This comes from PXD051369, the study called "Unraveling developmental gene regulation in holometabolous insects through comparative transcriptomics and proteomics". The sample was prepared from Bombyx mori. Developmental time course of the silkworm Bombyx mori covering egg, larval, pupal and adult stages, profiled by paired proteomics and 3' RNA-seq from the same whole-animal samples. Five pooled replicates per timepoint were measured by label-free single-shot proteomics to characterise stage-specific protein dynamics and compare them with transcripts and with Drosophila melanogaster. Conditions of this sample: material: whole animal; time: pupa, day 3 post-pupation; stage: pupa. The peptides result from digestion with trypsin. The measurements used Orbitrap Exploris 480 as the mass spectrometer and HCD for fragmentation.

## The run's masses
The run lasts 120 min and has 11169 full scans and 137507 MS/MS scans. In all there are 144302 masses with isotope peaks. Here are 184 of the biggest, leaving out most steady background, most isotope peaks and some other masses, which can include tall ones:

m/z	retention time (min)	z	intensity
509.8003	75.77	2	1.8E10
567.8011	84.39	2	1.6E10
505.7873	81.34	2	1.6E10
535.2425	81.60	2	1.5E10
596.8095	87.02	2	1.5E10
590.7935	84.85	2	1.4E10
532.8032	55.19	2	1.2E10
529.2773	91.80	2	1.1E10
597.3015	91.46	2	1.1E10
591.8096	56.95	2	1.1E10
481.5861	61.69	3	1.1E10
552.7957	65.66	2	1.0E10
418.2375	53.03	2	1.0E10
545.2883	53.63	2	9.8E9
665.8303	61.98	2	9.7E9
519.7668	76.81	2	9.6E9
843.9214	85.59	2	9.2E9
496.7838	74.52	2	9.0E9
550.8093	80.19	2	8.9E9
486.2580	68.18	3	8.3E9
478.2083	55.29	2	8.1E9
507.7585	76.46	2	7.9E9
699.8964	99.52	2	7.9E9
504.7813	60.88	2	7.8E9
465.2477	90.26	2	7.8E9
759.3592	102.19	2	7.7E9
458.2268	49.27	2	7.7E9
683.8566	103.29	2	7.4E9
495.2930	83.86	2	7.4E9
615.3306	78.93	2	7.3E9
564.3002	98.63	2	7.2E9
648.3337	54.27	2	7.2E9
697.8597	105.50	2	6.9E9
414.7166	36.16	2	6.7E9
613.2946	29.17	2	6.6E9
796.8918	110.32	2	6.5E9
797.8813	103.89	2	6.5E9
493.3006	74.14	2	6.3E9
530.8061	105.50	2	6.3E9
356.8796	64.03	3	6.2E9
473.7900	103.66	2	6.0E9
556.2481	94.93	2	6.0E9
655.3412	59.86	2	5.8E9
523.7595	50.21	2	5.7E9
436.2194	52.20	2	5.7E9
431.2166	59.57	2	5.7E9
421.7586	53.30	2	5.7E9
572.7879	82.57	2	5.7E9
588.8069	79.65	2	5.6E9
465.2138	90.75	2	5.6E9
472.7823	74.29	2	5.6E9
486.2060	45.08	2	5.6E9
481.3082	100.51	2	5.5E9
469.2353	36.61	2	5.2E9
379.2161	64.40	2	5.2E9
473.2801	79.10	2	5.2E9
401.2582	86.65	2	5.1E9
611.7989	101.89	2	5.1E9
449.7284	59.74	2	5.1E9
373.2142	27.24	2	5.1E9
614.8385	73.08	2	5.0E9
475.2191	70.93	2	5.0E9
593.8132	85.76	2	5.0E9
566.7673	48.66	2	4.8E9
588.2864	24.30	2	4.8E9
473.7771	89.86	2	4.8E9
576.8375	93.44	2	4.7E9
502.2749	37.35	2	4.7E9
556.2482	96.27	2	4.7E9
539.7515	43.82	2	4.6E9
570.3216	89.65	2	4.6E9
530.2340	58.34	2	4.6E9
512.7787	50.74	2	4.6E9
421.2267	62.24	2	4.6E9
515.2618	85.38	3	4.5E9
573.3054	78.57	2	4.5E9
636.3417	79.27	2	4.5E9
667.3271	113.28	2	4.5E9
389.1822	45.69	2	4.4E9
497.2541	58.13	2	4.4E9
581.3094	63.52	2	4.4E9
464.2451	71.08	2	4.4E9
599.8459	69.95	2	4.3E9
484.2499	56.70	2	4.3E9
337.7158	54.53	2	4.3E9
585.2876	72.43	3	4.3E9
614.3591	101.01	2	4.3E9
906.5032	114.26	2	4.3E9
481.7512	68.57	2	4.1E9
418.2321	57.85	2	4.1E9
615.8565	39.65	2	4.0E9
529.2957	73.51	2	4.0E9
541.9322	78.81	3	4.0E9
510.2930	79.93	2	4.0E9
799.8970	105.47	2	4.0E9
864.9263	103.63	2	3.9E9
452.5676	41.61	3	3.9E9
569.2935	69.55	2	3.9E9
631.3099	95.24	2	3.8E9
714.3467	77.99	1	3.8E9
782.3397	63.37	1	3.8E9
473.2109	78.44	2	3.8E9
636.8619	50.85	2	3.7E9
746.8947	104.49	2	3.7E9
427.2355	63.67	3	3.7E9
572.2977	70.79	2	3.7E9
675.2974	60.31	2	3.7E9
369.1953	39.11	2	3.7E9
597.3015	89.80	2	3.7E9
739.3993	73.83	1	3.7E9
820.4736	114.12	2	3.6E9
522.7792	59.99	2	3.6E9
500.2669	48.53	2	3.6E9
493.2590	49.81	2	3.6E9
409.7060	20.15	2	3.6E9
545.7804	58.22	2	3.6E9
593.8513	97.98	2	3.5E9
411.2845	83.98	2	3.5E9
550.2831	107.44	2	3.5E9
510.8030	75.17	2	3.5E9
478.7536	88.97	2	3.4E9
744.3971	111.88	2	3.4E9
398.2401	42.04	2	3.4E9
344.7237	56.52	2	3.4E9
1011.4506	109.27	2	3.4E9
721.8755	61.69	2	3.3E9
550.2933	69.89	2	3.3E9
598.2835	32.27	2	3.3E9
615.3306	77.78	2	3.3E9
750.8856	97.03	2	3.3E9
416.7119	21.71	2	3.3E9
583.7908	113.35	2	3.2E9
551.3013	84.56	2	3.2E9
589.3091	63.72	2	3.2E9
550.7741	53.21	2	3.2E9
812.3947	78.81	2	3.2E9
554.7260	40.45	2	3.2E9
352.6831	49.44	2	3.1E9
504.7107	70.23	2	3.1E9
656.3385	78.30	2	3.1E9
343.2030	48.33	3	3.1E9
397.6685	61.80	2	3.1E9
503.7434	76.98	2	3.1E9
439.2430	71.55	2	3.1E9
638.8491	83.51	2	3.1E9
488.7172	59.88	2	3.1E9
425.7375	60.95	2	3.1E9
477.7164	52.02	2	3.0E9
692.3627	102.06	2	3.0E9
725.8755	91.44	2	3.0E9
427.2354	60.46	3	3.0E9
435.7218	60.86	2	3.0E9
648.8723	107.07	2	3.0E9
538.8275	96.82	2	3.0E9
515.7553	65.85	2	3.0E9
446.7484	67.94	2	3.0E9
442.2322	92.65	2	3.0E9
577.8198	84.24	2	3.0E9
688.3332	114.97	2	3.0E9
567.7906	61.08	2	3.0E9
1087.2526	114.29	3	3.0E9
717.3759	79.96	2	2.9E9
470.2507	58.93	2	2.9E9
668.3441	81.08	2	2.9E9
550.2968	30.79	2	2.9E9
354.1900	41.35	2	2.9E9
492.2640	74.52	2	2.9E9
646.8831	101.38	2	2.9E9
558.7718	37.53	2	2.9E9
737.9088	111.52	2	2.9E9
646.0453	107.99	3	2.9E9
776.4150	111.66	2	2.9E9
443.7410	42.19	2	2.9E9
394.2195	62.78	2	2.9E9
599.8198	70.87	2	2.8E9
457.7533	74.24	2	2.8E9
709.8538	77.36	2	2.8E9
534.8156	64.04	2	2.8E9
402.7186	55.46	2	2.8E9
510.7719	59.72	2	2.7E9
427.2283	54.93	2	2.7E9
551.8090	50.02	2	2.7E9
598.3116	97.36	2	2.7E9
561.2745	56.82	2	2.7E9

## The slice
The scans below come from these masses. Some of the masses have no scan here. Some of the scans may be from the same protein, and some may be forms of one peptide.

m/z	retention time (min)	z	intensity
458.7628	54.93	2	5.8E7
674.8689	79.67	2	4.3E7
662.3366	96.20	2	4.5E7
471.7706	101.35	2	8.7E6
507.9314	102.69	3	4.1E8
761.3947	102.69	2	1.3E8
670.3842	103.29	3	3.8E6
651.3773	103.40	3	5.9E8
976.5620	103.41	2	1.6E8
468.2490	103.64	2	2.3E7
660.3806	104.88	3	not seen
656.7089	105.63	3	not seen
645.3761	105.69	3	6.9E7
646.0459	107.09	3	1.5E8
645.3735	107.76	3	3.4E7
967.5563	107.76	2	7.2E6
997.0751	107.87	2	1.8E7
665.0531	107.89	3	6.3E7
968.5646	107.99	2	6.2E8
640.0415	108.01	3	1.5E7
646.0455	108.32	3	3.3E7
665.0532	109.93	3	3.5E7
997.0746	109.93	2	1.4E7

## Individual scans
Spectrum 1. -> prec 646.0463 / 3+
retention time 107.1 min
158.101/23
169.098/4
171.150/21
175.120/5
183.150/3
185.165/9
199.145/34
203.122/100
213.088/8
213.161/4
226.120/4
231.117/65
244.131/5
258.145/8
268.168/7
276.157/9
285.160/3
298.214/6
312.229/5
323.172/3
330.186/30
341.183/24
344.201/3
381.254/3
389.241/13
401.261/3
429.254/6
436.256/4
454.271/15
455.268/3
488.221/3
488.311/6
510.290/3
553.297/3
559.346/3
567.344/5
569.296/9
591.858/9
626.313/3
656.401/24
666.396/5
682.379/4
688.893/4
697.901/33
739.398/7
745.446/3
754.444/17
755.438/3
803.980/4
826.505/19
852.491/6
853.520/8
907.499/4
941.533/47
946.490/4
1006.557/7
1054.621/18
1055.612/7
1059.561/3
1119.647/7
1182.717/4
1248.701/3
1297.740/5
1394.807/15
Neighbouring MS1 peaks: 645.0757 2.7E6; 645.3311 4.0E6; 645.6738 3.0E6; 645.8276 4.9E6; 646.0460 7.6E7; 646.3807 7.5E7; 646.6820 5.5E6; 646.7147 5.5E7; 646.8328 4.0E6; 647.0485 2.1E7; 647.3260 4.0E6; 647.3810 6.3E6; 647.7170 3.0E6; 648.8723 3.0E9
Peaks accounted for: a2 (203.12); b2 (231.12); y9 (941.53); internal VV (199.15); y13++ (697.90); b3 (330.19); internal PDK (341.18); y6 (656.40); internal VV-CO (171.15); y8 (826.51); y10 (1054.62); y14++ (754.44); internal LPDK (454.27); y13 (1394.81); y3 (389.24); internal PDKID (569.30); y2 (276.16); y11++ (591.86); internal VL-CO (185.17); y2-H2O (258.15); y16++ (853.52); internal PD (213.09); internal GLP (268.17); internal VVV (298.21); y4 (488.31); b4 (429.25); internal VVL (312.23); internal DK (244.13); y12 (1297.74); y13-H2O++ (688.89); internal PA (169.10); internal VL (213.16); y15++ (803.98); y11 (1182.72); internal PDKIDG (626.31); a4 (401.26); y14-H2O++ (745.45); internal LPAV (381.25); y5 (559.35)
Likeliest peptide: MVVVLPDKIDGLPAVLEK (prob. 0.99)
Source protein: Antichymotrypsin-1 (Q03383)

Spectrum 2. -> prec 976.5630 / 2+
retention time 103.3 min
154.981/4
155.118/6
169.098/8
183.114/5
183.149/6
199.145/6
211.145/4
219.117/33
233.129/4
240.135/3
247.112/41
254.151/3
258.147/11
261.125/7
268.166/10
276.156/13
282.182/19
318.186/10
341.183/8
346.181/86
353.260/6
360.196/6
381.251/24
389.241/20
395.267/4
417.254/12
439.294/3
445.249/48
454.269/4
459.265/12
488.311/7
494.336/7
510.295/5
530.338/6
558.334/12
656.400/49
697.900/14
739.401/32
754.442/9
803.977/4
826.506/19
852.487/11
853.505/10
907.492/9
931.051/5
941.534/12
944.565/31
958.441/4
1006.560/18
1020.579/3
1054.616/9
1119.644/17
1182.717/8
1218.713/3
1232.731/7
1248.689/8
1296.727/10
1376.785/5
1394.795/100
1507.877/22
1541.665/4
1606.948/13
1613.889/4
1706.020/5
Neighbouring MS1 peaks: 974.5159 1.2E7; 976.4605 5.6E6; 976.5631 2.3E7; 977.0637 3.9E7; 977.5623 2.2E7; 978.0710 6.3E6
Against scan 1, this peptide measures about 15.99 Da heavier. Shared peaks include scan 1's y9, y10, y11, y13, y13++, y14++, y15++ and y16++. Moved by the same mass: scan 1's b2 to 247.11, b3 to 346.18, b4 to 445.25.
Peaks accounted for: y13 (1394.80); b3 (346.18); y6 (656.40); b4 (445.25); b2 (247.11); a2 (219.12); prec-CH4SO++ (944.57); b4-CH4SO (381.25); y14 (1507.88); y3 (389.24); b3-CH4SO (282.18); y8 (826.51); b11-CH4SO (1119.64); y13++ (697.90); y2 (276.16); y15 (1606.95); y9 (941.53); a4 (417.25); b5 (558.33); y2-H2O (258.15); internal GLP (268.17); a3 (318.19); y16++ (853.51); b12 (1296.73); y14++ (754.44); y10 (1054.62); internal PA (169.10); internal PDK (341.18); y11 (1182.72); y4 (488.31); b5-CH4SO (494.34); b12-CH4SO (1232.73); a5 (530.34); internal VV (199.15); internal LP-CO (183.15); y13-H2O (1376.79); internal PAVLE (510.30); y16 (1706.02); b2-CH4SO (183.11); internal LPDK (454.27); y15++ (803.98); internal LP (211.15)
Likeliest peptide: M[Oxidation]VVVLPDKIDGLPAVLEK (prob. 0.99)
Source protein: Antichymotrypsin-1 (Q03383)

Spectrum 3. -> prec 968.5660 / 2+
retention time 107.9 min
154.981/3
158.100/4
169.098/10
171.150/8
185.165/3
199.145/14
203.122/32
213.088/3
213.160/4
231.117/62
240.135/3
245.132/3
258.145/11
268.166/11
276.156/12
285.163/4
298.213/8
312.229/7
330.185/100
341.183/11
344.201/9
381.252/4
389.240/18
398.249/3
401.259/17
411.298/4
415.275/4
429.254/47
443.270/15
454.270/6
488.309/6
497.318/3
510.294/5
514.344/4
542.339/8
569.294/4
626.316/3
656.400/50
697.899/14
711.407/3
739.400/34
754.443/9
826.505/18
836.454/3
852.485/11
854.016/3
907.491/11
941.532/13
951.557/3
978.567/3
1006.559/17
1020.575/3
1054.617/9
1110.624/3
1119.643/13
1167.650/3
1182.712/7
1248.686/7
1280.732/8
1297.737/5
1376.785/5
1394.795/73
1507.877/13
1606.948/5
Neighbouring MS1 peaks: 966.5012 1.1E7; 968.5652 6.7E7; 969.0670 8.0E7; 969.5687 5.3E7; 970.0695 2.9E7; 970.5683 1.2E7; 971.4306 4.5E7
The same neutral mass as scan 1, in a different charge state. Recurring here: scan 1's y8, y9, y10, y11, y12, y13, y13++ and y14++.
Peaks accounted for: b3 (330.19); y13 (1394.80); b2 (231.12); y6 (656.40); b4 (429.25); a2 (203.12); y3 (389.24); y8 (826.51); a4 (401.26); y13++ (697.90); internal VV (199.15); y9 (941.53); y14 (1507.88); y2 (276.16); internal PDK (341.18); internal GLP (268.17); y2-H2O (258.15); internal PA (169.10); y10 (1054.62); y14++ (754.44); b5 (542.34); b12 (1280.73); internal VV-CO (171.15); internal VVV (298.21); y11 (1182.71); internal VVL (312.23); internal LPDK (454.27); y4 (488.31); internal PAVLE (510.29); y15 (1606.95); y13-H2O (1376.79); y12 (1297.74); internal VVVL (411.30); internal PDKID (569.29); internal LPAV (381.25); internal VL (213.16); a5 (514.34); internal VL-CO (185.17); internal PDKIDG (626.32); b10 (1110.62); b11 (1167.65); b9-NH3 (978.57); internal PD (213.09)
Likeliest peptide: MVVVLPDKIDGLPAVLEK (prob. 0.99)
Source protein: Antichymotrypsin-1 (Q03383)

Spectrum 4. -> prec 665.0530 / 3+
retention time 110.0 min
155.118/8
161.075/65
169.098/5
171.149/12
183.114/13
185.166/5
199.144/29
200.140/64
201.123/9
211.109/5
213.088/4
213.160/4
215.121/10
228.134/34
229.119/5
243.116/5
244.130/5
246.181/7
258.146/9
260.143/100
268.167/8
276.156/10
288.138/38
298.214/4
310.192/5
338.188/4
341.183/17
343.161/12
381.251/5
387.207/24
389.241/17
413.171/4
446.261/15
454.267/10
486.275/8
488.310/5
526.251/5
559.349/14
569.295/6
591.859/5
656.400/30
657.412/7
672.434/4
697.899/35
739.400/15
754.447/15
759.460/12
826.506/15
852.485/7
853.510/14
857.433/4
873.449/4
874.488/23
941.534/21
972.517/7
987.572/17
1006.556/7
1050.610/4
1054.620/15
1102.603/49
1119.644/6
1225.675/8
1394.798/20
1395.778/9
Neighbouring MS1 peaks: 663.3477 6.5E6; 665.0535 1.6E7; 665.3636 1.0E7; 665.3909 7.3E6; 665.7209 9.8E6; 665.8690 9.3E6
Compared with scan 3, this peptide measures about 57.02 Da heavier. The peaks in common include that scan's y4, y6, y8, y9, y10, y13, y13++ and y14++. Moved by the same mass: scan 3's b2 to 288.14, b3 to 387.21, b4 to 486.28.
Peaks accounted for: a2 (260.14); a1 (161.08); b2 (288.14); y13++ (697.90); y6 (656.40); internal VV (199.14); b3 (387.21); y9 (941.53); y13 (1394.80); internal PDK (341.18); y3 (389.24); y8 (826.51); y14++ (754.45); y10 (1054.62); y5 (559.35); y16++ (853.51); internal VV-CO (171.15); y2 (276.16); internal LPDK (454.27); internal ID-CO (201.12); y2-H2O (258.15); internal GLP (268.17); b4 (486.28); internal PDKID (569.30); internal ID (229.12); internal DK (244.13); y11++ (591.86); y4 (488.31); internal VL-CO (185.17); internal PA (169.10); internal LPAV (381.25); internal VVV (298.21); internal PD (213.09); internal VL (213.16)
Likeliest peptide: [Carbamidomethyl]-MVVVLPDKIDGLPAVLEK (prob. 0.50); alternatively M[Carbamidomethyl]VVVLPDKIDGLPAVLEK (prob. 0.20)
Positional isomers that this scan does not fully resolve.
Source protein: Antichymotrypsin-1 (Q03383), if the peptide is right

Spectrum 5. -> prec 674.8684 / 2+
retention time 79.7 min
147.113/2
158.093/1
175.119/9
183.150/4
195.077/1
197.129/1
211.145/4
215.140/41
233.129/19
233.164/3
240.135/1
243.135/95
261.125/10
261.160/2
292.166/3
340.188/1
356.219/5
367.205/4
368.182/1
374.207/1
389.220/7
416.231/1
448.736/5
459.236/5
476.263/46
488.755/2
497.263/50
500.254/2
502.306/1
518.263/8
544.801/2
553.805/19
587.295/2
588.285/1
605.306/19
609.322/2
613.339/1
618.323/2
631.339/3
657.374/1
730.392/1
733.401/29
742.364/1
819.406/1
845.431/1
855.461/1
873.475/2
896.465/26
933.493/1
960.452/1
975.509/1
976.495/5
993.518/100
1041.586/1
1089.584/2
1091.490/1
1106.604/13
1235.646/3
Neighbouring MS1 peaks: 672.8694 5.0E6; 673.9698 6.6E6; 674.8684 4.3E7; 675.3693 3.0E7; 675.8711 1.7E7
Peaks accounted for: y8 (993.52); b2 (243.14); y8++ (497.26); y4 (476.26); a2 (215.14); y6 (733.40); y7 (896.47); internal PY-CO (233.13); y5 (605.31); y9++ (553.81); y9 (1106.60); internal PY (261.13); y1 (175.12); internal PYKE (518.26); internal PYK (389.22); y8-NH3 (976.50); y4-NH3 (459.24); y7++ (448.74); b3 (356.22); internal LP (211.15); internal LP-CO (183.15); y6++ (367.21); internal YK (292.17); y10 (1235.65); y10++ (618.32); y5-H2O (587.30); y9-NH3 (1089.58); b7 (873.48); y10-H2O++ (609.32); y9-H2O++ (544.80); y8-NH3++ (488.76); internal LPYK (502.31); y8-H2O (975.51); internal LPY (374.21); internal ELP (340.19); b7-H2O (855.46); y5-NH3 (588.29); y1-NH3 (158.09)
Likeliest peptide: IELPYKEPGFR (prob. 0.99)
Source protein: Antichymotrypsin-1 (Q03383)

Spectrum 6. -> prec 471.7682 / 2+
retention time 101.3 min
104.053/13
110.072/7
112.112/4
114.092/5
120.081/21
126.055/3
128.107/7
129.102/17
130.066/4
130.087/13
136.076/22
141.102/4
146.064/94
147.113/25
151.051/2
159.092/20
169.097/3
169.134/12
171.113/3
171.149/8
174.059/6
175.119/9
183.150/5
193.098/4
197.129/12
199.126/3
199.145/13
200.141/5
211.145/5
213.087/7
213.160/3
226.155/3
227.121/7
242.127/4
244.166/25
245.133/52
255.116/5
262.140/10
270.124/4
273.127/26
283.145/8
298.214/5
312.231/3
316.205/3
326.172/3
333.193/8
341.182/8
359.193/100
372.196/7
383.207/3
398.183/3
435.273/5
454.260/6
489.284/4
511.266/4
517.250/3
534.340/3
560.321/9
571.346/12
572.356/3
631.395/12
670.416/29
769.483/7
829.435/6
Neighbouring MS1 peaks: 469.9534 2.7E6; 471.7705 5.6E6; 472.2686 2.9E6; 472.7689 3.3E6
Peaks accounted for: y3 (359.19); a1 (146.06); a2 (245.13); y6 (670.42); b2 (273.13); y1 (147.11); y1-H2O (129.10); imm M (104.05); internal VV (199.15); y1-NH3 (130.09); y5 (571.35); y2 (262.14); y3-H2O (341.18); internal VV-CO (171.15); y7 (769.48); b3 (372.20); internal PD (213.09); b1 (174.06); internal VVV (298.21); internal LP-CO (183.15); b2-H2O (255.12); internal LP (211.15); internal VL (213.16); internal LPD (326.17); internal VVL (312.23)
Likeliest peptide: [Acetyl]-MVVVLPDK (prob. 0.85)
Source protein: Antichymotrypsin-1 (Q03383)

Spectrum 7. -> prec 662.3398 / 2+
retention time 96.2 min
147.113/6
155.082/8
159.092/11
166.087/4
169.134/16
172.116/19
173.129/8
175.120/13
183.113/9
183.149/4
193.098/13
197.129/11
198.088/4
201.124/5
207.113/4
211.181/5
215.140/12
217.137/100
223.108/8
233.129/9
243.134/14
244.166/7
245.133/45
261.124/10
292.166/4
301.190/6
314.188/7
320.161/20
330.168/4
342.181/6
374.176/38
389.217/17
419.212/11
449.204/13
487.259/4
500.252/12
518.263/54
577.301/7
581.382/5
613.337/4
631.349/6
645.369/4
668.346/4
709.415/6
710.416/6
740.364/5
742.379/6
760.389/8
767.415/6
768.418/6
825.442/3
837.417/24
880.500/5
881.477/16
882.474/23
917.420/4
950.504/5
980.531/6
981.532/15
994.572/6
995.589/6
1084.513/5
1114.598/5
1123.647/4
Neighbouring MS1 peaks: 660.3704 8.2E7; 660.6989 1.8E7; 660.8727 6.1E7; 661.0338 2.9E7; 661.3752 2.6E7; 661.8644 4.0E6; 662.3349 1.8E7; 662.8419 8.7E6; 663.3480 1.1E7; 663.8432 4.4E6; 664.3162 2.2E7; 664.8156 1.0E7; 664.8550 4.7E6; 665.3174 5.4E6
Peaks accounted for: a2 (217.14); internal PYKE (518.26); b2 (245.13); b3 (374.18); y7 (837.42); y3 (320.16); internal PYK (389.22); y4 (449.20); y7++ (419.21); y2 (223.11); y5 (577.30); y8 (950.50); y6 (740.36); y1 (166.09); b4 (487.26)
Likeliest peptide: MIELPYKEPGF (prob. 0.99)
Source protein: Antichymotrypsin-1 (Q03383)

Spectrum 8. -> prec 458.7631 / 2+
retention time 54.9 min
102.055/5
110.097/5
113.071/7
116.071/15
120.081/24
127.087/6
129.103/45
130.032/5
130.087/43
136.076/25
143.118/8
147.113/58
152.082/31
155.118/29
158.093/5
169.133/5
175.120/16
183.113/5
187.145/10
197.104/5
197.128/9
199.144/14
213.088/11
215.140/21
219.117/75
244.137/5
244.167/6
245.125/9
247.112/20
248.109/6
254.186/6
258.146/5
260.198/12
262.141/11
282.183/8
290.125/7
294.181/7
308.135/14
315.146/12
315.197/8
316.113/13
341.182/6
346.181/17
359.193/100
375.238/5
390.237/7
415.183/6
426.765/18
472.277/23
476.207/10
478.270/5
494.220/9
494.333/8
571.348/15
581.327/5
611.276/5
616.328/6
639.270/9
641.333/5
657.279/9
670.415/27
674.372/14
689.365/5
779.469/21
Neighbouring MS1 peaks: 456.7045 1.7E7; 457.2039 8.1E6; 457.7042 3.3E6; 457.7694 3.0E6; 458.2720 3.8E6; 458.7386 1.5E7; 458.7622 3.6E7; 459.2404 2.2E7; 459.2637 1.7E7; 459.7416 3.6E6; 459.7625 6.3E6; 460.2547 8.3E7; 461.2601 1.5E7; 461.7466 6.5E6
Against scan 2, this peptide measures about 1035.60 Da lighter. Recurring here: that scan's b2 and b3. Moved by the same mass: that scan's y11 to 147.11 (y1 here), y13 to 359.19 (y3 here), y14 to 472.28 (y4 here), y15 to 571.35 (y5 here), y16 to 670.42 (y6 here).
Peaks accounted for: y3 (359.19); a2 (219.12); y1 (147.11); y1-H2O (129.10); y1-NH3 (130.09); y6 (670.42); y4 (472.28); b2 (247.11); prec-CH4SO++ (426.77); b3 (346.18); y5 (571.35); internal VV (199.14); internal PD (213.09); y2 (262.14); b3-CH4SO (282.18); b5-CH4SO (494.33); y3-H2O (341.18); b2-CH4SO (183.11)
Likeliest peptide: M[Oxidation]VVVLPDK (prob. 0.99)
Source protein: Antichymotrypsin-1 (Q03383)

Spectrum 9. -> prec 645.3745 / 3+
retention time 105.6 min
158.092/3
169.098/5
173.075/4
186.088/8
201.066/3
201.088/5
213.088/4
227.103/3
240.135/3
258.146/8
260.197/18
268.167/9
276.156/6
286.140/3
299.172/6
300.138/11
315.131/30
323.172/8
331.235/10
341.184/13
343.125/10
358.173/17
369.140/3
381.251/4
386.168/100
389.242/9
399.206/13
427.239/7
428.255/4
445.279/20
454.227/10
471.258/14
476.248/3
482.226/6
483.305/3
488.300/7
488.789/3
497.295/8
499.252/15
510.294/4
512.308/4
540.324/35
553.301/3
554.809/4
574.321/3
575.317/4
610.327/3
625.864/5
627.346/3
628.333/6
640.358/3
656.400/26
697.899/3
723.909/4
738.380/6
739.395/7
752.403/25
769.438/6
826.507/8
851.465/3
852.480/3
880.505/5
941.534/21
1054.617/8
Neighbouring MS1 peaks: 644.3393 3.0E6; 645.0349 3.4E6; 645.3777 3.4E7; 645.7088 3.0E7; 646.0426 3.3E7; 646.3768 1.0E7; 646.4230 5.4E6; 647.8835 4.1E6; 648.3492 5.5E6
Peaks accounted for: no assignments
Likeliest peptide: unassigned

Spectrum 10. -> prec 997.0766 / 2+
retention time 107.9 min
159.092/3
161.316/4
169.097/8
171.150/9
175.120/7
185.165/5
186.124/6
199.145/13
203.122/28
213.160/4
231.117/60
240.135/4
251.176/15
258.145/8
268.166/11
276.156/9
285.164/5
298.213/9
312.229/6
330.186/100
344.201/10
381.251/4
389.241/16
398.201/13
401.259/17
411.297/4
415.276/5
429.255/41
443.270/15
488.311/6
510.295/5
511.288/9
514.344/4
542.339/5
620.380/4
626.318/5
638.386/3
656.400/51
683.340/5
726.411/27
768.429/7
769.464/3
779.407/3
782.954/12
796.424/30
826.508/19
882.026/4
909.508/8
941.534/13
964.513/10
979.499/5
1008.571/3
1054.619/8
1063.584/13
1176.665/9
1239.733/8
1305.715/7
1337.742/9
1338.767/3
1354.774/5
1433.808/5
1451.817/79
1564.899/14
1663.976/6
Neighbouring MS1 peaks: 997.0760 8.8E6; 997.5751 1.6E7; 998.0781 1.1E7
Relative to scan 3, this peptide measures about 57.02 Da heavier. Recurring here: that scan's b5, y2, y3, y4, y6, y8, y9 and y10. Moved by the same mass, divided by the ion's charge: that scan's y11 to 1239.73, y12 to 1354.77, y13 to 1451.82, y13++ to 726.41, y14 to 1564.90.
Peaks accounted for: b3 (330.19); y13 (1451.82); b2 (231.12); y6 (656.40); b4 (429.26); a2 (203.12); y13++ (726.41); y8 (826.51); a4 (401.26); y3 (389.24); y14 (1564.90); internal VV (199.15); y9 (941.53); y14++ (782.95); internal GLP (268.17); y2 (276.16); internal LPDK[Carbamidomethyl] (511.29); internal VV-CO (171.15); internal VVV (298.21); y2-H2O (258.15); internal PA (169.10); y10 (1054.62); y11 (1239.73); internal VVL (312.23); y4 (488.31); y15 (1663.98); b5 (542.34); y13-H2O (1433.81); y12 (1354.77); internal PDK[Carbamidomethyl]ID (626.32); internal PDK[Carbamidomethyl]IDG (683.34); internal VL-CO (185.17); internal PAVLE (510.30); internal VL (213.16); internal VVVL (411.30); internal LPAV (381.25); y16++ (882.03); a5 (514.34); y6-H2O (638.39)
Likeliest peptide: MVVVLPDK[Carbamidomethyl]IDGLPAVLEK (prob. 0.90)
Source protein: Antichymotrypsin-1 (Q03383)

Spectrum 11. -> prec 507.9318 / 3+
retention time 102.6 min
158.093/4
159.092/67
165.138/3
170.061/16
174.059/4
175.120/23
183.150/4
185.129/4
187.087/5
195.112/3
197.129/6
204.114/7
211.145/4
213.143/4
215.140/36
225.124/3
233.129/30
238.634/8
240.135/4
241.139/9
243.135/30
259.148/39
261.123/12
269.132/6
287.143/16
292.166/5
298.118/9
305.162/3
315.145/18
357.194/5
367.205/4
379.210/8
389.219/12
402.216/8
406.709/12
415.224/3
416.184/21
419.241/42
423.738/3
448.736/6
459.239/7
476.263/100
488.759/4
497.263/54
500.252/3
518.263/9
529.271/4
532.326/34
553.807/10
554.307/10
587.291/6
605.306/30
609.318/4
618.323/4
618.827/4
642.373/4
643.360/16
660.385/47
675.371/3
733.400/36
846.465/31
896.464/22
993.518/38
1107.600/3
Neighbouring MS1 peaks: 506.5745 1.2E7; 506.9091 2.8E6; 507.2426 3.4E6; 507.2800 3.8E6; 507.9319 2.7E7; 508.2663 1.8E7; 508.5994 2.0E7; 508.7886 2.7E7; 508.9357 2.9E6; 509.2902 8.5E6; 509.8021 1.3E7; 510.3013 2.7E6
Against scan 5, this peptide measures about 173.05 Da heavier. The peaks in common include scan 5's y6, y6++, y7, y7++, y8, y8++, y9++ and y10++. Shifted by that mass: scan 5's b2 to 416.18 (b3 here), b3 to 529.27 (b4 here).
Peaks accounted for: y4 (476.26); y8++ (497.26); a2 (259.15); y8 (993.52); internal IE-CO (215.14); y6 (733.40); internal IE (243.14); internal PY-CO (233.13); y5 (605.31); y1 (175.12); y7 (896.46); b3 (416.18); b2 (287.14); internal PY (261.12); internal PYK (389.22); y9++ isotope (554.31); y9++ (553.81); internal PYKE (518.26); y3 (379.21); y4++ (238.63); y5-H2O (587.29); b2-H2O (269.13); y7++ (448.74); internal YK (292.17); b4 (529.27); b1 (174.06); y6++ (367.21); y1-NH3 (158.09); y10++ isotope (618.83); y10-H2O++ (609.32); y10++ (618.32); internal LP (211.15); internal LP-CO (183.15); y2-NH3 (305.16); internal IE-H2O (225.12)
Likeliest peptide: [Acetyl]-MIELPYKEPGFR (prob. 0.85)
Source protein: Antichymotrypsin-1 (Q03383)

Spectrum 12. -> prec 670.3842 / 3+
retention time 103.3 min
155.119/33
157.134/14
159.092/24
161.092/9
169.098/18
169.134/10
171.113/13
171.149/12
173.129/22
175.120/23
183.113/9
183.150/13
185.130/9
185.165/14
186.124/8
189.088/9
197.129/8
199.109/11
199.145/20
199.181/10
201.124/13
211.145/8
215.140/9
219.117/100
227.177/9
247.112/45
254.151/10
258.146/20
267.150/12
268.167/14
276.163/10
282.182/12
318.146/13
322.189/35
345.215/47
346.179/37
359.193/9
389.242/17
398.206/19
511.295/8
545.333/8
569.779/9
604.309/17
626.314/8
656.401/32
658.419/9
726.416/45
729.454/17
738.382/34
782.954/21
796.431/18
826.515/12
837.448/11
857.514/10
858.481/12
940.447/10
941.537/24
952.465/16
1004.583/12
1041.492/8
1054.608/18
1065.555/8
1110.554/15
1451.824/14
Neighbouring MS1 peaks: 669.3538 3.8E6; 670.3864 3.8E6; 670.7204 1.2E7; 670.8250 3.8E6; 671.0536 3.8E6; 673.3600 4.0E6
Compared with scan 2, this peptide measures about 57.02 Da heavier. The peaks in common include scan 2's b2, b3, y3, y6, y8, y9 and y10. Moved by the same mass, divided by the ion's charge: scan 2's y13 to 1451.82, y13++ to 726.42, y14++ to 782.95.
Peaks accounted for: a2 (219.12); y13++ (726.42); b2 (247.11); b3 (346.18); y6 (656.40); y9 (941.54); y14++ (782.95); y2-H2O (258.15); internal PDK[Carbamidomethyl] (398.21); y10 (1054.61); y3 (389.24); y13 (1451.82); internal GLP (268.17); b3-CH4SO (282.18); y8 (826.52); b16-H2O++ (858.48); b2-CH4SO (183.11); internal PDK[Carbamidomethyl]ID (626.31)
Likeliest peptide: M[Oxidation]VVVLPDK[Carbamidomethyl]IDGLPAVLEK (prob. 0.65); alternatively M[Oxidation]VVVLPD[Carbamidomethyl]KIDGLPAVLEK (prob. 0.05)
Positional isomers that this scan does not fully resolve.
Source protein: Antichymotrypsin-1 (Q03383), if the peptide is right

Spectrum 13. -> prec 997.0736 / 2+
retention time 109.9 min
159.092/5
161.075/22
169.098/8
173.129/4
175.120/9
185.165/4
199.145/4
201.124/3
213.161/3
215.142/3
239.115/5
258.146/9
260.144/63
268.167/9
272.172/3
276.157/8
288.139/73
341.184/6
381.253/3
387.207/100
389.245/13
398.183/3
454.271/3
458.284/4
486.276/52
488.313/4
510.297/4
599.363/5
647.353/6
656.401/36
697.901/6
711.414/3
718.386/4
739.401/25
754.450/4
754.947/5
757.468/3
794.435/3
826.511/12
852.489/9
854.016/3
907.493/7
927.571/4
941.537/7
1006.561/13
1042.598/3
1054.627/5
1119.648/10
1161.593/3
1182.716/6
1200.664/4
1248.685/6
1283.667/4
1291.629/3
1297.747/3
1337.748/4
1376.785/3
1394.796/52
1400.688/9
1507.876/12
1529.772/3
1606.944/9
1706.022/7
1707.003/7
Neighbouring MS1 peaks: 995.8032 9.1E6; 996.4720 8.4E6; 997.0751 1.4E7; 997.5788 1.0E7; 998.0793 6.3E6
Same precursor as scan 10, but 2 min later. A modification may sit on another residue here, which would move the fragments between the two sites. Shared peaks include that scan's y2, y3, y4, y6, y8, y9 and y10.
Peaks accounted for: b3 (387.21); b2 (288.14); a2 (260.14); y13 (1394.80); b4 (486.28); y6 (656.40); a1 (161.08); y3 (389.25); y14 (1507.88); y8 (826.51); y2-H2O (258.15); y15 (1606.94); internal GLP (268.17); y2 (276.16); internal PA (169.10); y16 (1706.02); y9 (941.54); internal PDK (341.18); y13++ (697.90); y11 (1182.72); b5 (599.36); y10 (1054.63); y14++ isotope (754.95); b12 (1337.75); a4 (458.28); y4 (488.31); internal VV (199.15); internal VL-CO (185.17); y14++ (754.45); internal PAVLE (510.30); y12 (1297.75); internal VL (213.16); internal LPAV (381.25); y13-H2O (1376.79); internal LPDK (454.27)
Likeliest peptide: [Carbamidomethyl]-MVVVLPDKIDGLPAVLEK (prob. 0.60); alternatively M[Carbamidomethyl]VVVLPDKIDGLPAVLEK (prob. 0.15)
Positional isomers that this scan does not fully resolve.
Source protein: Antichymotrypsin-1 (Q03383), if the peptide is right

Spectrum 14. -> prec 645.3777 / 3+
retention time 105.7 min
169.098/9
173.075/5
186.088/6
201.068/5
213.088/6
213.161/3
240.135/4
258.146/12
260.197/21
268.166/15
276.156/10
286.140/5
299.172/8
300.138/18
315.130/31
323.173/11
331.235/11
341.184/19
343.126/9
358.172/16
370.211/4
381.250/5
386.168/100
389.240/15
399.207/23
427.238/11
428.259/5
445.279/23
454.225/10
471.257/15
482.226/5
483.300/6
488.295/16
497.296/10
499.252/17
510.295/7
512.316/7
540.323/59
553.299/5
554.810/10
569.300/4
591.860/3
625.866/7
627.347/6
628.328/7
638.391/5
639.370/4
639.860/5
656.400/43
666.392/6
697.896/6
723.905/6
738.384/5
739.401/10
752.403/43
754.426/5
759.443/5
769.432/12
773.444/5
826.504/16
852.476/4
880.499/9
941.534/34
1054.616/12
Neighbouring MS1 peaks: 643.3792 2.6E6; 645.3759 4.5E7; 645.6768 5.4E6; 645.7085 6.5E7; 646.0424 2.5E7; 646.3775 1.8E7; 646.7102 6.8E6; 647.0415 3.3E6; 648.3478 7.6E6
Peaks accounted for: no assignments
Likeliest peptide: no confident match

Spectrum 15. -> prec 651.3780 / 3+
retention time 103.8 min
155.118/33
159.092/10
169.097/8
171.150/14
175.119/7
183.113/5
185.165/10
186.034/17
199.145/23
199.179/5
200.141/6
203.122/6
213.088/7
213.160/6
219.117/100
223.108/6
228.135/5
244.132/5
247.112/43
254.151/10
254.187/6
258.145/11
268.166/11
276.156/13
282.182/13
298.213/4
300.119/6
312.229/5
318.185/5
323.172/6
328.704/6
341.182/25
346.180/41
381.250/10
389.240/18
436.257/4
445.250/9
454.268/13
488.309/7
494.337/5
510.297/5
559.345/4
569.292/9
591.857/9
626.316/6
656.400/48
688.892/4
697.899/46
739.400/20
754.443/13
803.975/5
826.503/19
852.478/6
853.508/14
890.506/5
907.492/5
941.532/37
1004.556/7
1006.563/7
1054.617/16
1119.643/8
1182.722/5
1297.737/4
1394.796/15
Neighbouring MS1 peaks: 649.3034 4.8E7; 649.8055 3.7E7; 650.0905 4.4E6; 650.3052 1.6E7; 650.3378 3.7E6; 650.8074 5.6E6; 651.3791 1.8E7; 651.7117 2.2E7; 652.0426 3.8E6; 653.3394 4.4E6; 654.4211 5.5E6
The same neutral mass as scan 2, in a different charge state and at about the same time. Recurring here: scan 2's y9, y10, y11, y13, y13++, y14++, y15++ and y16++.
Peaks accounted for: a2 (219.12); y6 (656.40); y13++ (697.90); b2 (247.11); b3 (346.18); y9 (941.53); internal PDK (341.18); internal VV (199.15); y8 (826.50); y3 (389.24); y10 (1054.62); y13 (1394.80); y16++ (853.51); internal VV-CO (171.15); internal LPDK (454.27); y2 (276.16); b3-CH4SO (282.18); y14++ (754.44); y2-H2O (258.15); internal GLP (268.17); b4-CH4SO (381.25); internal VL-CO (185.17); b4 (445.25); internal PDKID (569.29); y11++ (591.86); internal PA (169.10); b11-CH4SO (1119.64); y4 (488.31); internal PD (213.09); y6++ (328.70); internal VL (213.16); internal PDKIDG (626.32); b5-CH4SO (494.34); y15++ (803.98); y11 (1182.72); a3 (318.19); internal PAVLE (510.30); internal DK (244.13); internal VVL (312.23); b2-CH4SO (183.11); internal VVV (298.21); y5 (559.35); y12 (1297.74); y13-H2O++ (688.89)
Likeliest peptide: M[Oxidation]VVVLPDKIDGLPAVLEK (prob. 0.99)
Source protein: Antichymotrypsin-1 (Q03383)

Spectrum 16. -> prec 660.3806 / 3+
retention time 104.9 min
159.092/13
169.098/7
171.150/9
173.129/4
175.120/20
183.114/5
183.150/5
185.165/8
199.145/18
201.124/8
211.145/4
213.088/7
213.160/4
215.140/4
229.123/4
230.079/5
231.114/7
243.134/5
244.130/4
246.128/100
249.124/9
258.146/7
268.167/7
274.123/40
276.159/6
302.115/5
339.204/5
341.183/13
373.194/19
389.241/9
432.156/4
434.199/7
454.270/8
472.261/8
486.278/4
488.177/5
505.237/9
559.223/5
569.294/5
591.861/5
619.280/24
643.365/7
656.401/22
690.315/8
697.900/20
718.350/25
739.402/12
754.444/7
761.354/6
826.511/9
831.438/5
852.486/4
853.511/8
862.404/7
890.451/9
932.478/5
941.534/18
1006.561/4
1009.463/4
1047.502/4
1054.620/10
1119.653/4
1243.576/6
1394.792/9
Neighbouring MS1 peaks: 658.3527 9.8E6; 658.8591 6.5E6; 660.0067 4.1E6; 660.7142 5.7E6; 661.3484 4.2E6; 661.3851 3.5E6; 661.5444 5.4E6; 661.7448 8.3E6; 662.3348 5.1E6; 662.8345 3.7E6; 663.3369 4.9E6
Against scan 10, this peptide measures about 14.02 Da lighter. The peaks in common include that scan's y2, y3, y6, y8, y9 and y10.
Peaks accounted for: a2 (246.13); b2 (274.12); y6 (656.40); y13++ (697.90); b3 (373.19); y9 (941.53); internal VV (199.15); internal PDK (341.18); y10 (1054.62); y13 (1394.79); y8 (826.51); internal VV-CO (171.15); y3 (389.24); internal LPDK (454.27); y16++ (853.51); internal VL-CO (185.17); b4 (472.26); internal PD (213.09); internal GLP (268.17); y14++ (754.44); internal PA (169.10); y2-H2O (258.15); y2 (276.16); internal LE (243.13); internal LP-CO (183.15); internal GLPA (339.20); internal PDKID (569.29); y11++ (591.86); internal LP (211.15); internal LE-CO (215.14); internal VL (213.16); internal DK (244.13)
Likeliest peptide: [Carbamyl]-MVVVLPDKIDGLPAVLEK (prob. 0.80)
Source protein: Antichymotrypsin-1 (Q03383), if the peptide is right

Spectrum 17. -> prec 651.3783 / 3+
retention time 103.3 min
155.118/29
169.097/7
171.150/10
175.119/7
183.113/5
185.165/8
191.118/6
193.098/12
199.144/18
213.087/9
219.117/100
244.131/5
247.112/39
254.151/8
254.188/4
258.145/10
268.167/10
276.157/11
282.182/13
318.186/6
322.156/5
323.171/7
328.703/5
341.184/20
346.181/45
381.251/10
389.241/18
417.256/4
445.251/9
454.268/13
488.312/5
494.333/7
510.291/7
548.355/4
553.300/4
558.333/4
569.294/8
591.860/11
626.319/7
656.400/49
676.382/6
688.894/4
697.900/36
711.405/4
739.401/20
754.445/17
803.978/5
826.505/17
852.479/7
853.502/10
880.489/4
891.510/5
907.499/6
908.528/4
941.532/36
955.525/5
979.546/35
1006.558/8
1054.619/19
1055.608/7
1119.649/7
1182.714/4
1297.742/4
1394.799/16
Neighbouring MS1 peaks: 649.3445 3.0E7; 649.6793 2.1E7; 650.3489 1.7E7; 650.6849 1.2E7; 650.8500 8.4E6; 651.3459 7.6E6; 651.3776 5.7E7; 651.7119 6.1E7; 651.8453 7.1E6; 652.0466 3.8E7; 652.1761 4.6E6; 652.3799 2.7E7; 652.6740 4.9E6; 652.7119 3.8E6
The same precursor as scan 15. Shared peaks include that scan's y10, y11, y11++, y12, y13, y13++, y14++ and y15++.
Peaks accounted for: a2 (219.12); y6 (656.40); b3 (346.18); b2 (247.11); y9 (941.53); y13++ (697.90); internal PDK (341.18); y10 (1054.62); y3 (389.24); internal VV (199.14); y8 (826.51); y14++ (754.45); y13 (1394.80); internal LPDK (454.27); b3-CH4SO (282.18); y2 (276.16); y11++ (591.86); internal VV-CO (171.15); y2-H2O (258.15); internal GLP (268.17); b4-CH4SO (381.25); b4 (445.25); internal PD (213.09); internal PDKID (569.29); b11-CH4SO (1119.65); internal PA (169.10); internal PDKIDG (626.32); internal PAVLE (510.29); b5-CH4SO (494.33); a3 (318.19); y15++ (803.98); y4 (488.31); y6++ (328.70); internal DK (244.13); b2-CH4SO (183.11); b5 (558.33); y11 (1182.71); y12 (1297.74); y13-H2O++ (688.89); a4 (417.26)
Likeliest peptide: M[Oxidation]VVVLPDKIDGLPAVLEK (prob. 0.99)
Source protein: Antichymotrypsin-1 (Q03383)

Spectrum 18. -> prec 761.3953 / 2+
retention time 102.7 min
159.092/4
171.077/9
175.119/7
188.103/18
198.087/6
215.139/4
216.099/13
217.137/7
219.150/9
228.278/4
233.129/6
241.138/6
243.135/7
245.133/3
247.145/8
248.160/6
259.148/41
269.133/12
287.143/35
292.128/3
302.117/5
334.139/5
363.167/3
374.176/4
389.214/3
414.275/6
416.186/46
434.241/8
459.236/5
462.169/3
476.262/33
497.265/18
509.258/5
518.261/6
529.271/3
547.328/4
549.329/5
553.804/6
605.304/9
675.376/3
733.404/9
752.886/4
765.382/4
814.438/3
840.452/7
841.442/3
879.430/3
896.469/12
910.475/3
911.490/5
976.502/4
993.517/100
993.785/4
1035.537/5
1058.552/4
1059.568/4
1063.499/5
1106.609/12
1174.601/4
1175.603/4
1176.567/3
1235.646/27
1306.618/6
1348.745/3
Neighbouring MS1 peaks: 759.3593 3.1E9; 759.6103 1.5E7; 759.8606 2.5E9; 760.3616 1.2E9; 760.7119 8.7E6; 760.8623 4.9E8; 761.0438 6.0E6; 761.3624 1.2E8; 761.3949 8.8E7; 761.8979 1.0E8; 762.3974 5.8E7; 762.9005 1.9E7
Same neutral mass as scan 11, in a different charge state and at about the same time. Shared peaks include that scan's y1, y4, y5, y6, y7, y8, y8++ and y9++.
Peaks accounted for: y8 (993.52); b3 (416.19); a2 (259.15); b2 (287.14); y4 (476.26); y10 (1235.65); y8++ (497.27); y9 (1106.61); b2-H2O (269.13); y7 (896.47); y6 (733.40); y5 (605.30); y1 (175.12); internal IE (243.14); y9++ (553.80); internal PYKE (518.26); b7++ (459.24); y8-NH3 (976.50); prec-NH3++ (752.89); internal IE-CO (215.14); y11 (1348.75); b4 (529.27); y7-NH3 (879.43)
Likeliest peptide: [Acetyl]-MIELPYKEPGFR (prob. 0.80)
Source protein: Antichymotrypsin-1 (Q03383), if the peptide is right

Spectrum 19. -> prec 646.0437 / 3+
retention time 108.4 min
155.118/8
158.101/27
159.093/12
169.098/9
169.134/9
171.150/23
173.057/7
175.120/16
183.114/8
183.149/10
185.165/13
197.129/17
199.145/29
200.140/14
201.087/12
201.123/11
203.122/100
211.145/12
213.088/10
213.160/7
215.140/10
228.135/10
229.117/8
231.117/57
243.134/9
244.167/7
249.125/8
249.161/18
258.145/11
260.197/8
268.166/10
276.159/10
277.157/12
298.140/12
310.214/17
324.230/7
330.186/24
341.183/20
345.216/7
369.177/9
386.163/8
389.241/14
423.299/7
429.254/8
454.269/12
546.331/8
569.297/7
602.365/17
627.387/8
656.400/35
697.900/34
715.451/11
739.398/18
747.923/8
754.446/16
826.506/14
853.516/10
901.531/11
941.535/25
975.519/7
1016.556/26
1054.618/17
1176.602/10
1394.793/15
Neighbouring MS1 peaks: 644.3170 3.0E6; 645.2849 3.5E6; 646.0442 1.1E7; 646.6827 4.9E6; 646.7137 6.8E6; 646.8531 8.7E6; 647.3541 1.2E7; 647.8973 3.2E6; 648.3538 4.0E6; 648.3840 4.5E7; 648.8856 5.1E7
Same precursor as scan 1. Recurring here: that scan's y6, y8, y9, y10, y13, y13++, y14++ and y16++.
Peaks accounted for: a2 (203.12); b2 (231.12); y6 (656.40); y13++ (697.90); internal VV (199.15); y9 (941.54); b3 (330.19); internal VV-CO (171.15); internal PDK (341.18); internal VLP (310.21); y10 (1054.62); y14++ (754.45); y13 (1394.79); y8 (826.51); y3 (389.24); internal VL-CO (185.17); internal LP (211.15); internal LPDK (454.27); y2-H2O (258.15); internal ID-CO (201.12); internal LE-CO (215.14); internal PD (213.09); y2 (276.16); internal GLP (268.17); internal LP-CO (183.15); y16++ (853.52); internal PA (169.10); internal LE (243.13); b4 (429.25); internal ID (229.12); internal VL (213.16); internal PDKID (569.30); internal DG (173.06)
Likeliest peptide: MVVVLPDKIDGLPAVLEK (prob. 0.99)
Source protein: Antichymotrypsin-1 (Q03383)
Further peaks fit a co-eluting peptide: YLDWILLNSR (2+, m/z 646.86): y1 (175.12); b2 (277.16); y5 (602.37); y6 (715.45); y7 (901.53); y8 (1016.56)

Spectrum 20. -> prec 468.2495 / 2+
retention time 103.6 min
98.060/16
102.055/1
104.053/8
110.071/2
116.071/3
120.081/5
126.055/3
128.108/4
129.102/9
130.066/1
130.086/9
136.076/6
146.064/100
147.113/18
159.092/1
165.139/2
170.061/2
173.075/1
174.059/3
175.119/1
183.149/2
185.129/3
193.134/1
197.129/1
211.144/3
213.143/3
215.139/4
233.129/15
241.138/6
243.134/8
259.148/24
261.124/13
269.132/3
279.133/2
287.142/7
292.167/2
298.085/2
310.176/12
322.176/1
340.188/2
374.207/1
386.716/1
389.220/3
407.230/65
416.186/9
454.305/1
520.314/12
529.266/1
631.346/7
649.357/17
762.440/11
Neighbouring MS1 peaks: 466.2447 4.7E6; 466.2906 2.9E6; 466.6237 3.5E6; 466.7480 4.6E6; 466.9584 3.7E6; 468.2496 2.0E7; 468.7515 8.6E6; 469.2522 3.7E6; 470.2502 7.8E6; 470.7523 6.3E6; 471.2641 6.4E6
Relative to scan 11, the neutral mass is about 586.29 Da lighter. Recurring here: that scan's b1, b2, b3 and b4. Shifted by that mass: scan 11's y6 to 147.11 (y1 here), y7 to 310.18 (y2 here), y8 to 407.23 (y3 here).
Peaks accounted for: a1 (146.06); y3 (407.23); a2 (259.15); y1 (147.11); y5 (649.36); internal PY-CO (233.13); internal PY (261.12); y2 (310.18); y4 (520.31); y6 (762.44); y1-NH3 (130.09); y1-H2O (129.10); b3 (416.19); internal IE (243.13); imm M (104.05); b2 (287.14); y5-H2O (631.35); imm Y (136.08); internal IE-CO (215.14); internal LP (211.14); b2-H2O (269.13); b1 (174.06); y3-H2O (389.22); internal ELP (340.19); internal LP-CO (183.15); y2-H2O (292.17); internal ELP-H2O (322.18); b4 (529.27); internal LPY (374.21); imm E (102.06)
Likeliest peptide: [Delta:H(2)C(2)]-M[Oxidation]IELPYK (prob. 0.90)
Source protein: Antichymotrypsin-1 (Q03383)

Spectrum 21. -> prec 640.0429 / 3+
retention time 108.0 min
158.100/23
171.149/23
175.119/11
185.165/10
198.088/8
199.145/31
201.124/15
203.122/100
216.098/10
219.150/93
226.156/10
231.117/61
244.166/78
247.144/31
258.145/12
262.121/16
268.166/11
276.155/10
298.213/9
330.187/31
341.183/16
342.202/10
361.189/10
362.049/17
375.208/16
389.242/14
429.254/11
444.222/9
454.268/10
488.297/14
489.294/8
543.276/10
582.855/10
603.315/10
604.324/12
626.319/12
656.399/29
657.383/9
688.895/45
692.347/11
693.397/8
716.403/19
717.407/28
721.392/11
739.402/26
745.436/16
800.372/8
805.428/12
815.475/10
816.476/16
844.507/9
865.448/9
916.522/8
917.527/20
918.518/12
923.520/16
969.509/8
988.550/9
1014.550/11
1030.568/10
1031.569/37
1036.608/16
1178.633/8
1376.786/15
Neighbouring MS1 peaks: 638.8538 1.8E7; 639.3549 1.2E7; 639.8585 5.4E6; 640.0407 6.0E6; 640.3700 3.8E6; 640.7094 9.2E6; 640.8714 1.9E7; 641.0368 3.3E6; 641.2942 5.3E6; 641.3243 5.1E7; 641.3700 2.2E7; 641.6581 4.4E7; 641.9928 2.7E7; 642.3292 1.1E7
Against scan 19, the neutral mass is about 18.00 Da lighter. The peaks in common include scan 19's b2, b3, b4, y2, y3 and y6. Moved by the same mass, divided by the ion's charge: scan 19's y9 to 923.52, y10 to 1036.61, y13 to 1376.79, y13++ to 688.90, y14++ to 745.44.
Peaks accounted for: a2 (203.12); b2 (231.12); y13++ (688.90); b3 (330.19); y6 (656.40); y14++ (745.44); y10 (1036.61); internal PDK (341.18); y9 (923.52); y13 (1376.79); y3 (389.24); y2-H2O (258.15); b4 (429.25); internal GLP (268.17); internal LPDK (454.27); internal VLE (342.20); y11++ (582.86); y2 (276.16); y16++ (844.51); internal VVV (298.21); b9-H2O++ (489.29)
Likeliest peptide: MVVVLPDKID[Dehydrated]GLPAVLEK (prob. 0.85)
Source protein: Antichymotrypsin-1 (Q03383)

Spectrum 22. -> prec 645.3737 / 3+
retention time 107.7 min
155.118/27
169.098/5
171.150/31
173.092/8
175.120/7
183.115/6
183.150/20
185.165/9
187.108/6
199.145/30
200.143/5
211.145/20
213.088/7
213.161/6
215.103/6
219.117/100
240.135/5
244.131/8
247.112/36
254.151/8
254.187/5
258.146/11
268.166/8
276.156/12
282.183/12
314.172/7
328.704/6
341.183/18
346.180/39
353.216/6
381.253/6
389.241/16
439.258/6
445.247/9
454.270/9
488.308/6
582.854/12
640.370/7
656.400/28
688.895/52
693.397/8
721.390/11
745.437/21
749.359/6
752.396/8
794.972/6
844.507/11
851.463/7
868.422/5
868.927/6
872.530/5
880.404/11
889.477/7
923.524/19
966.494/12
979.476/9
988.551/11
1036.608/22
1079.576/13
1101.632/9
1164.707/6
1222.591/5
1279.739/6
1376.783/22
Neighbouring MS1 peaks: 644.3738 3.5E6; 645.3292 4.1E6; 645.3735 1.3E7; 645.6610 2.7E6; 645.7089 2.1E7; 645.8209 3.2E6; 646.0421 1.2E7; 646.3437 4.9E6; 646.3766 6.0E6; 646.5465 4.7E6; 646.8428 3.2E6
Against scan 21, this peptide measures about 15.99 Da heavier. The peaks in common include that scan's y6, y9, y10, y11++, y13, y13++, y14++ and y16++. Shifted by that mass: that scan's b2 to 247.11, b3 to 346.18, b4 to 445.25.
Peaks accounted for: a2 (219.12); y13++ (688.90); b3 (346.18); b2 (247.11); internal VV-CO (171.15); internal VV (199.15); y6 (656.40); y10 (1036.61); y13 (1376.78); y14++ (745.44); internal LP-CO (183.15); internal LP (211.15); y9 (923.52); internal PDK (341.18); y3 (389.24); y11++ (582.85); y2 (276.16); b3-CH4SO (282.18); y2-H2O (258.15); y16++ (844.51); internal VL-CO (185.17); b11-CH4SO (1101.63); internal LPDK (454.27); b4 (445.25); internal DK (244.13); internal GLP (268.17); b7-H2O (752.40); internal PD (213.09); y12++ (640.37); y12 (1279.74); b2-CH4SO (183.12); y11 (1164.71); y15++ (794.97); y6++ (328.70); y4 (488.31); internal VL (213.16); b4-CH4SO (381.25); internal PA (169.10)
Likeliest peptide: M[Oxidation]VVVLPDKID[Dehydrated]GLPAVLEK (prob. 0.85)
Source protein: Antichymotrypsin-1 (Q03383)

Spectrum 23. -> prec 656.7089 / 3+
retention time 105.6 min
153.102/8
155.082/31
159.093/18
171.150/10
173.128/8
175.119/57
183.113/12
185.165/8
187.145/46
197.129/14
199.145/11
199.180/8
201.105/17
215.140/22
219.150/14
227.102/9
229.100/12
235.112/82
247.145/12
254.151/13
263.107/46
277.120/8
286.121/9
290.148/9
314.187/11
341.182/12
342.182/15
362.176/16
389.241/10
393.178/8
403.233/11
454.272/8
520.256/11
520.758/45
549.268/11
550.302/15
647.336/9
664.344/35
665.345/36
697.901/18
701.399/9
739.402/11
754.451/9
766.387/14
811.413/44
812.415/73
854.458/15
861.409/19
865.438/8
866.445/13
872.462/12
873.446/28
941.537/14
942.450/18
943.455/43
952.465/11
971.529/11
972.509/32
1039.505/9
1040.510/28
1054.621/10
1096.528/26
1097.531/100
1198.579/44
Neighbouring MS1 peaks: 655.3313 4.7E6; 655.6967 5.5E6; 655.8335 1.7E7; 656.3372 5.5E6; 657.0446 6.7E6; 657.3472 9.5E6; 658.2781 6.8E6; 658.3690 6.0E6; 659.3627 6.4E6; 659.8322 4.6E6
Peaks accounted for: a2 (235.11); b2 (263.11); y13++ (697.90); b3 (362.18); y9 (941.54); y3 (389.24); y10 (1054.62); y14++ (754.45)
Likeliest peptide: M[Dioxidation]VVVLPDKIDGLPAVLEK (prob. 0.35)
Source protein: Antichymotrypsin-1 (Q03383), if the peptide is right

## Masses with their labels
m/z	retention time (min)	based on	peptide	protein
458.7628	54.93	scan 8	M[Oxidation]VVVLPDK	Antichymotrypsin-1 (Q03383)
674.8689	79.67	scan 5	IELPYKEPGFR	Antichymotrypsin-1 (Q03383)
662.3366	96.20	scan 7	MIELPYKEPGF	Antichymotrypsin-1 (Q03383)
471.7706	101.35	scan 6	[Acetyl]-MVVVLPDK	Antichymotrypsin-1 (Q03383)
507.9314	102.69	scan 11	[Acetyl]-MIELPYKEPGFR	Antichymotrypsin-1 (Q03383)
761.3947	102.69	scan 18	[Acetyl]-MIELPYKEPGFR (uncertain)	Antichymotrypsin-1 (Q03383), if the peptide is right
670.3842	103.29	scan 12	M[Oxidation]VVVLPDK[Carbamidomethyl]IDGLPAVLEK (uncertain)	Antichymotrypsin-1 (Q03383), if the peptide is right
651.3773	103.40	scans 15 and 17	M[Oxidation]VVVLPDKIDGLPAVLEK	Antichymotrypsin-1 (Q03383)
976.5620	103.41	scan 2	M[Oxidation]VVVLPDKIDGLPAVLEK	Antichymotrypsin-1 (Q03383)
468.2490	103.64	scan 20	[Delta:H(2)C(2)]-M[Oxidation]IELPYK	Antichymotrypsin-1 (Q03383)
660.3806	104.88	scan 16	[Carbamyl]-MVVVLPDKIDGLPAVLEK (uncertain)	Antichymotrypsin-1 (Q03383), if the peptide is right
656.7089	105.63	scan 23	M[Dioxidation]VVVLPDKIDGLPAVLEK (only a guess)	Antichymotrypsin-1 (Q03383), if the peptide is right
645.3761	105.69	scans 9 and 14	unknown	-
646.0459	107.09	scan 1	MVVVLPDKIDGLPAVLEK	Antichymotrypsin-1 (Q03383)
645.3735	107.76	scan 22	M[Oxidation]VVVLPDKID[Dehydrated]GLPAVLEK	Antichymotrypsin-1 (Q03383)
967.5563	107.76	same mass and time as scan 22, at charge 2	M[Oxidation]VVVLPDKID[Dehydrated]GLPAVLEK	Antichymotrypsin-1 (Q03383)
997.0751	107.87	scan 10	MVVVLPDK[Carbamidomethyl]IDGLPAVLEK	Antichymotrypsin-1 (Q03383)
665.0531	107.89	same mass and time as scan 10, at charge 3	MVVVLPDK[Carbamidomethyl]IDGLPAVLEK	Antichymotrypsin-1 (Q03383)
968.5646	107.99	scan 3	MVVVLPDKIDGLPAVLEK	Antichymotrypsin-1 (Q03383)
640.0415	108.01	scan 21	MVVVLPDKID[Dehydrated]GLPAVLEK	Antichymotrypsin-1 (Q03383)
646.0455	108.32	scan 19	MVVVLPDKIDGLPAVLEK	Antichymotrypsin-1 (Q03383)
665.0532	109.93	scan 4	[Carbamidomethyl]-MVVVLPDKIDGLPAVLEK (uncertain)	Antichymotrypsin-1 (Q03383), if the peptide is right
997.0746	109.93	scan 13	[Carbamidomethyl]-MVVVLPDKIDGLPAVLEK (uncertain)	Antichymotrypsin-1 (Q03383), if the peptide is right

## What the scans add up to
- Scans 1, 2, 3, 5, 6, 7, 8, 10, 11, 15, 17, 19, 20, 21 and 22: 6 peptides of Antichymotrypsin-1 (Q03383). These scans cover residues 238-267 of its 400 residues. Scans 4, 12, 13, 16, 18 and 23 may belong here too.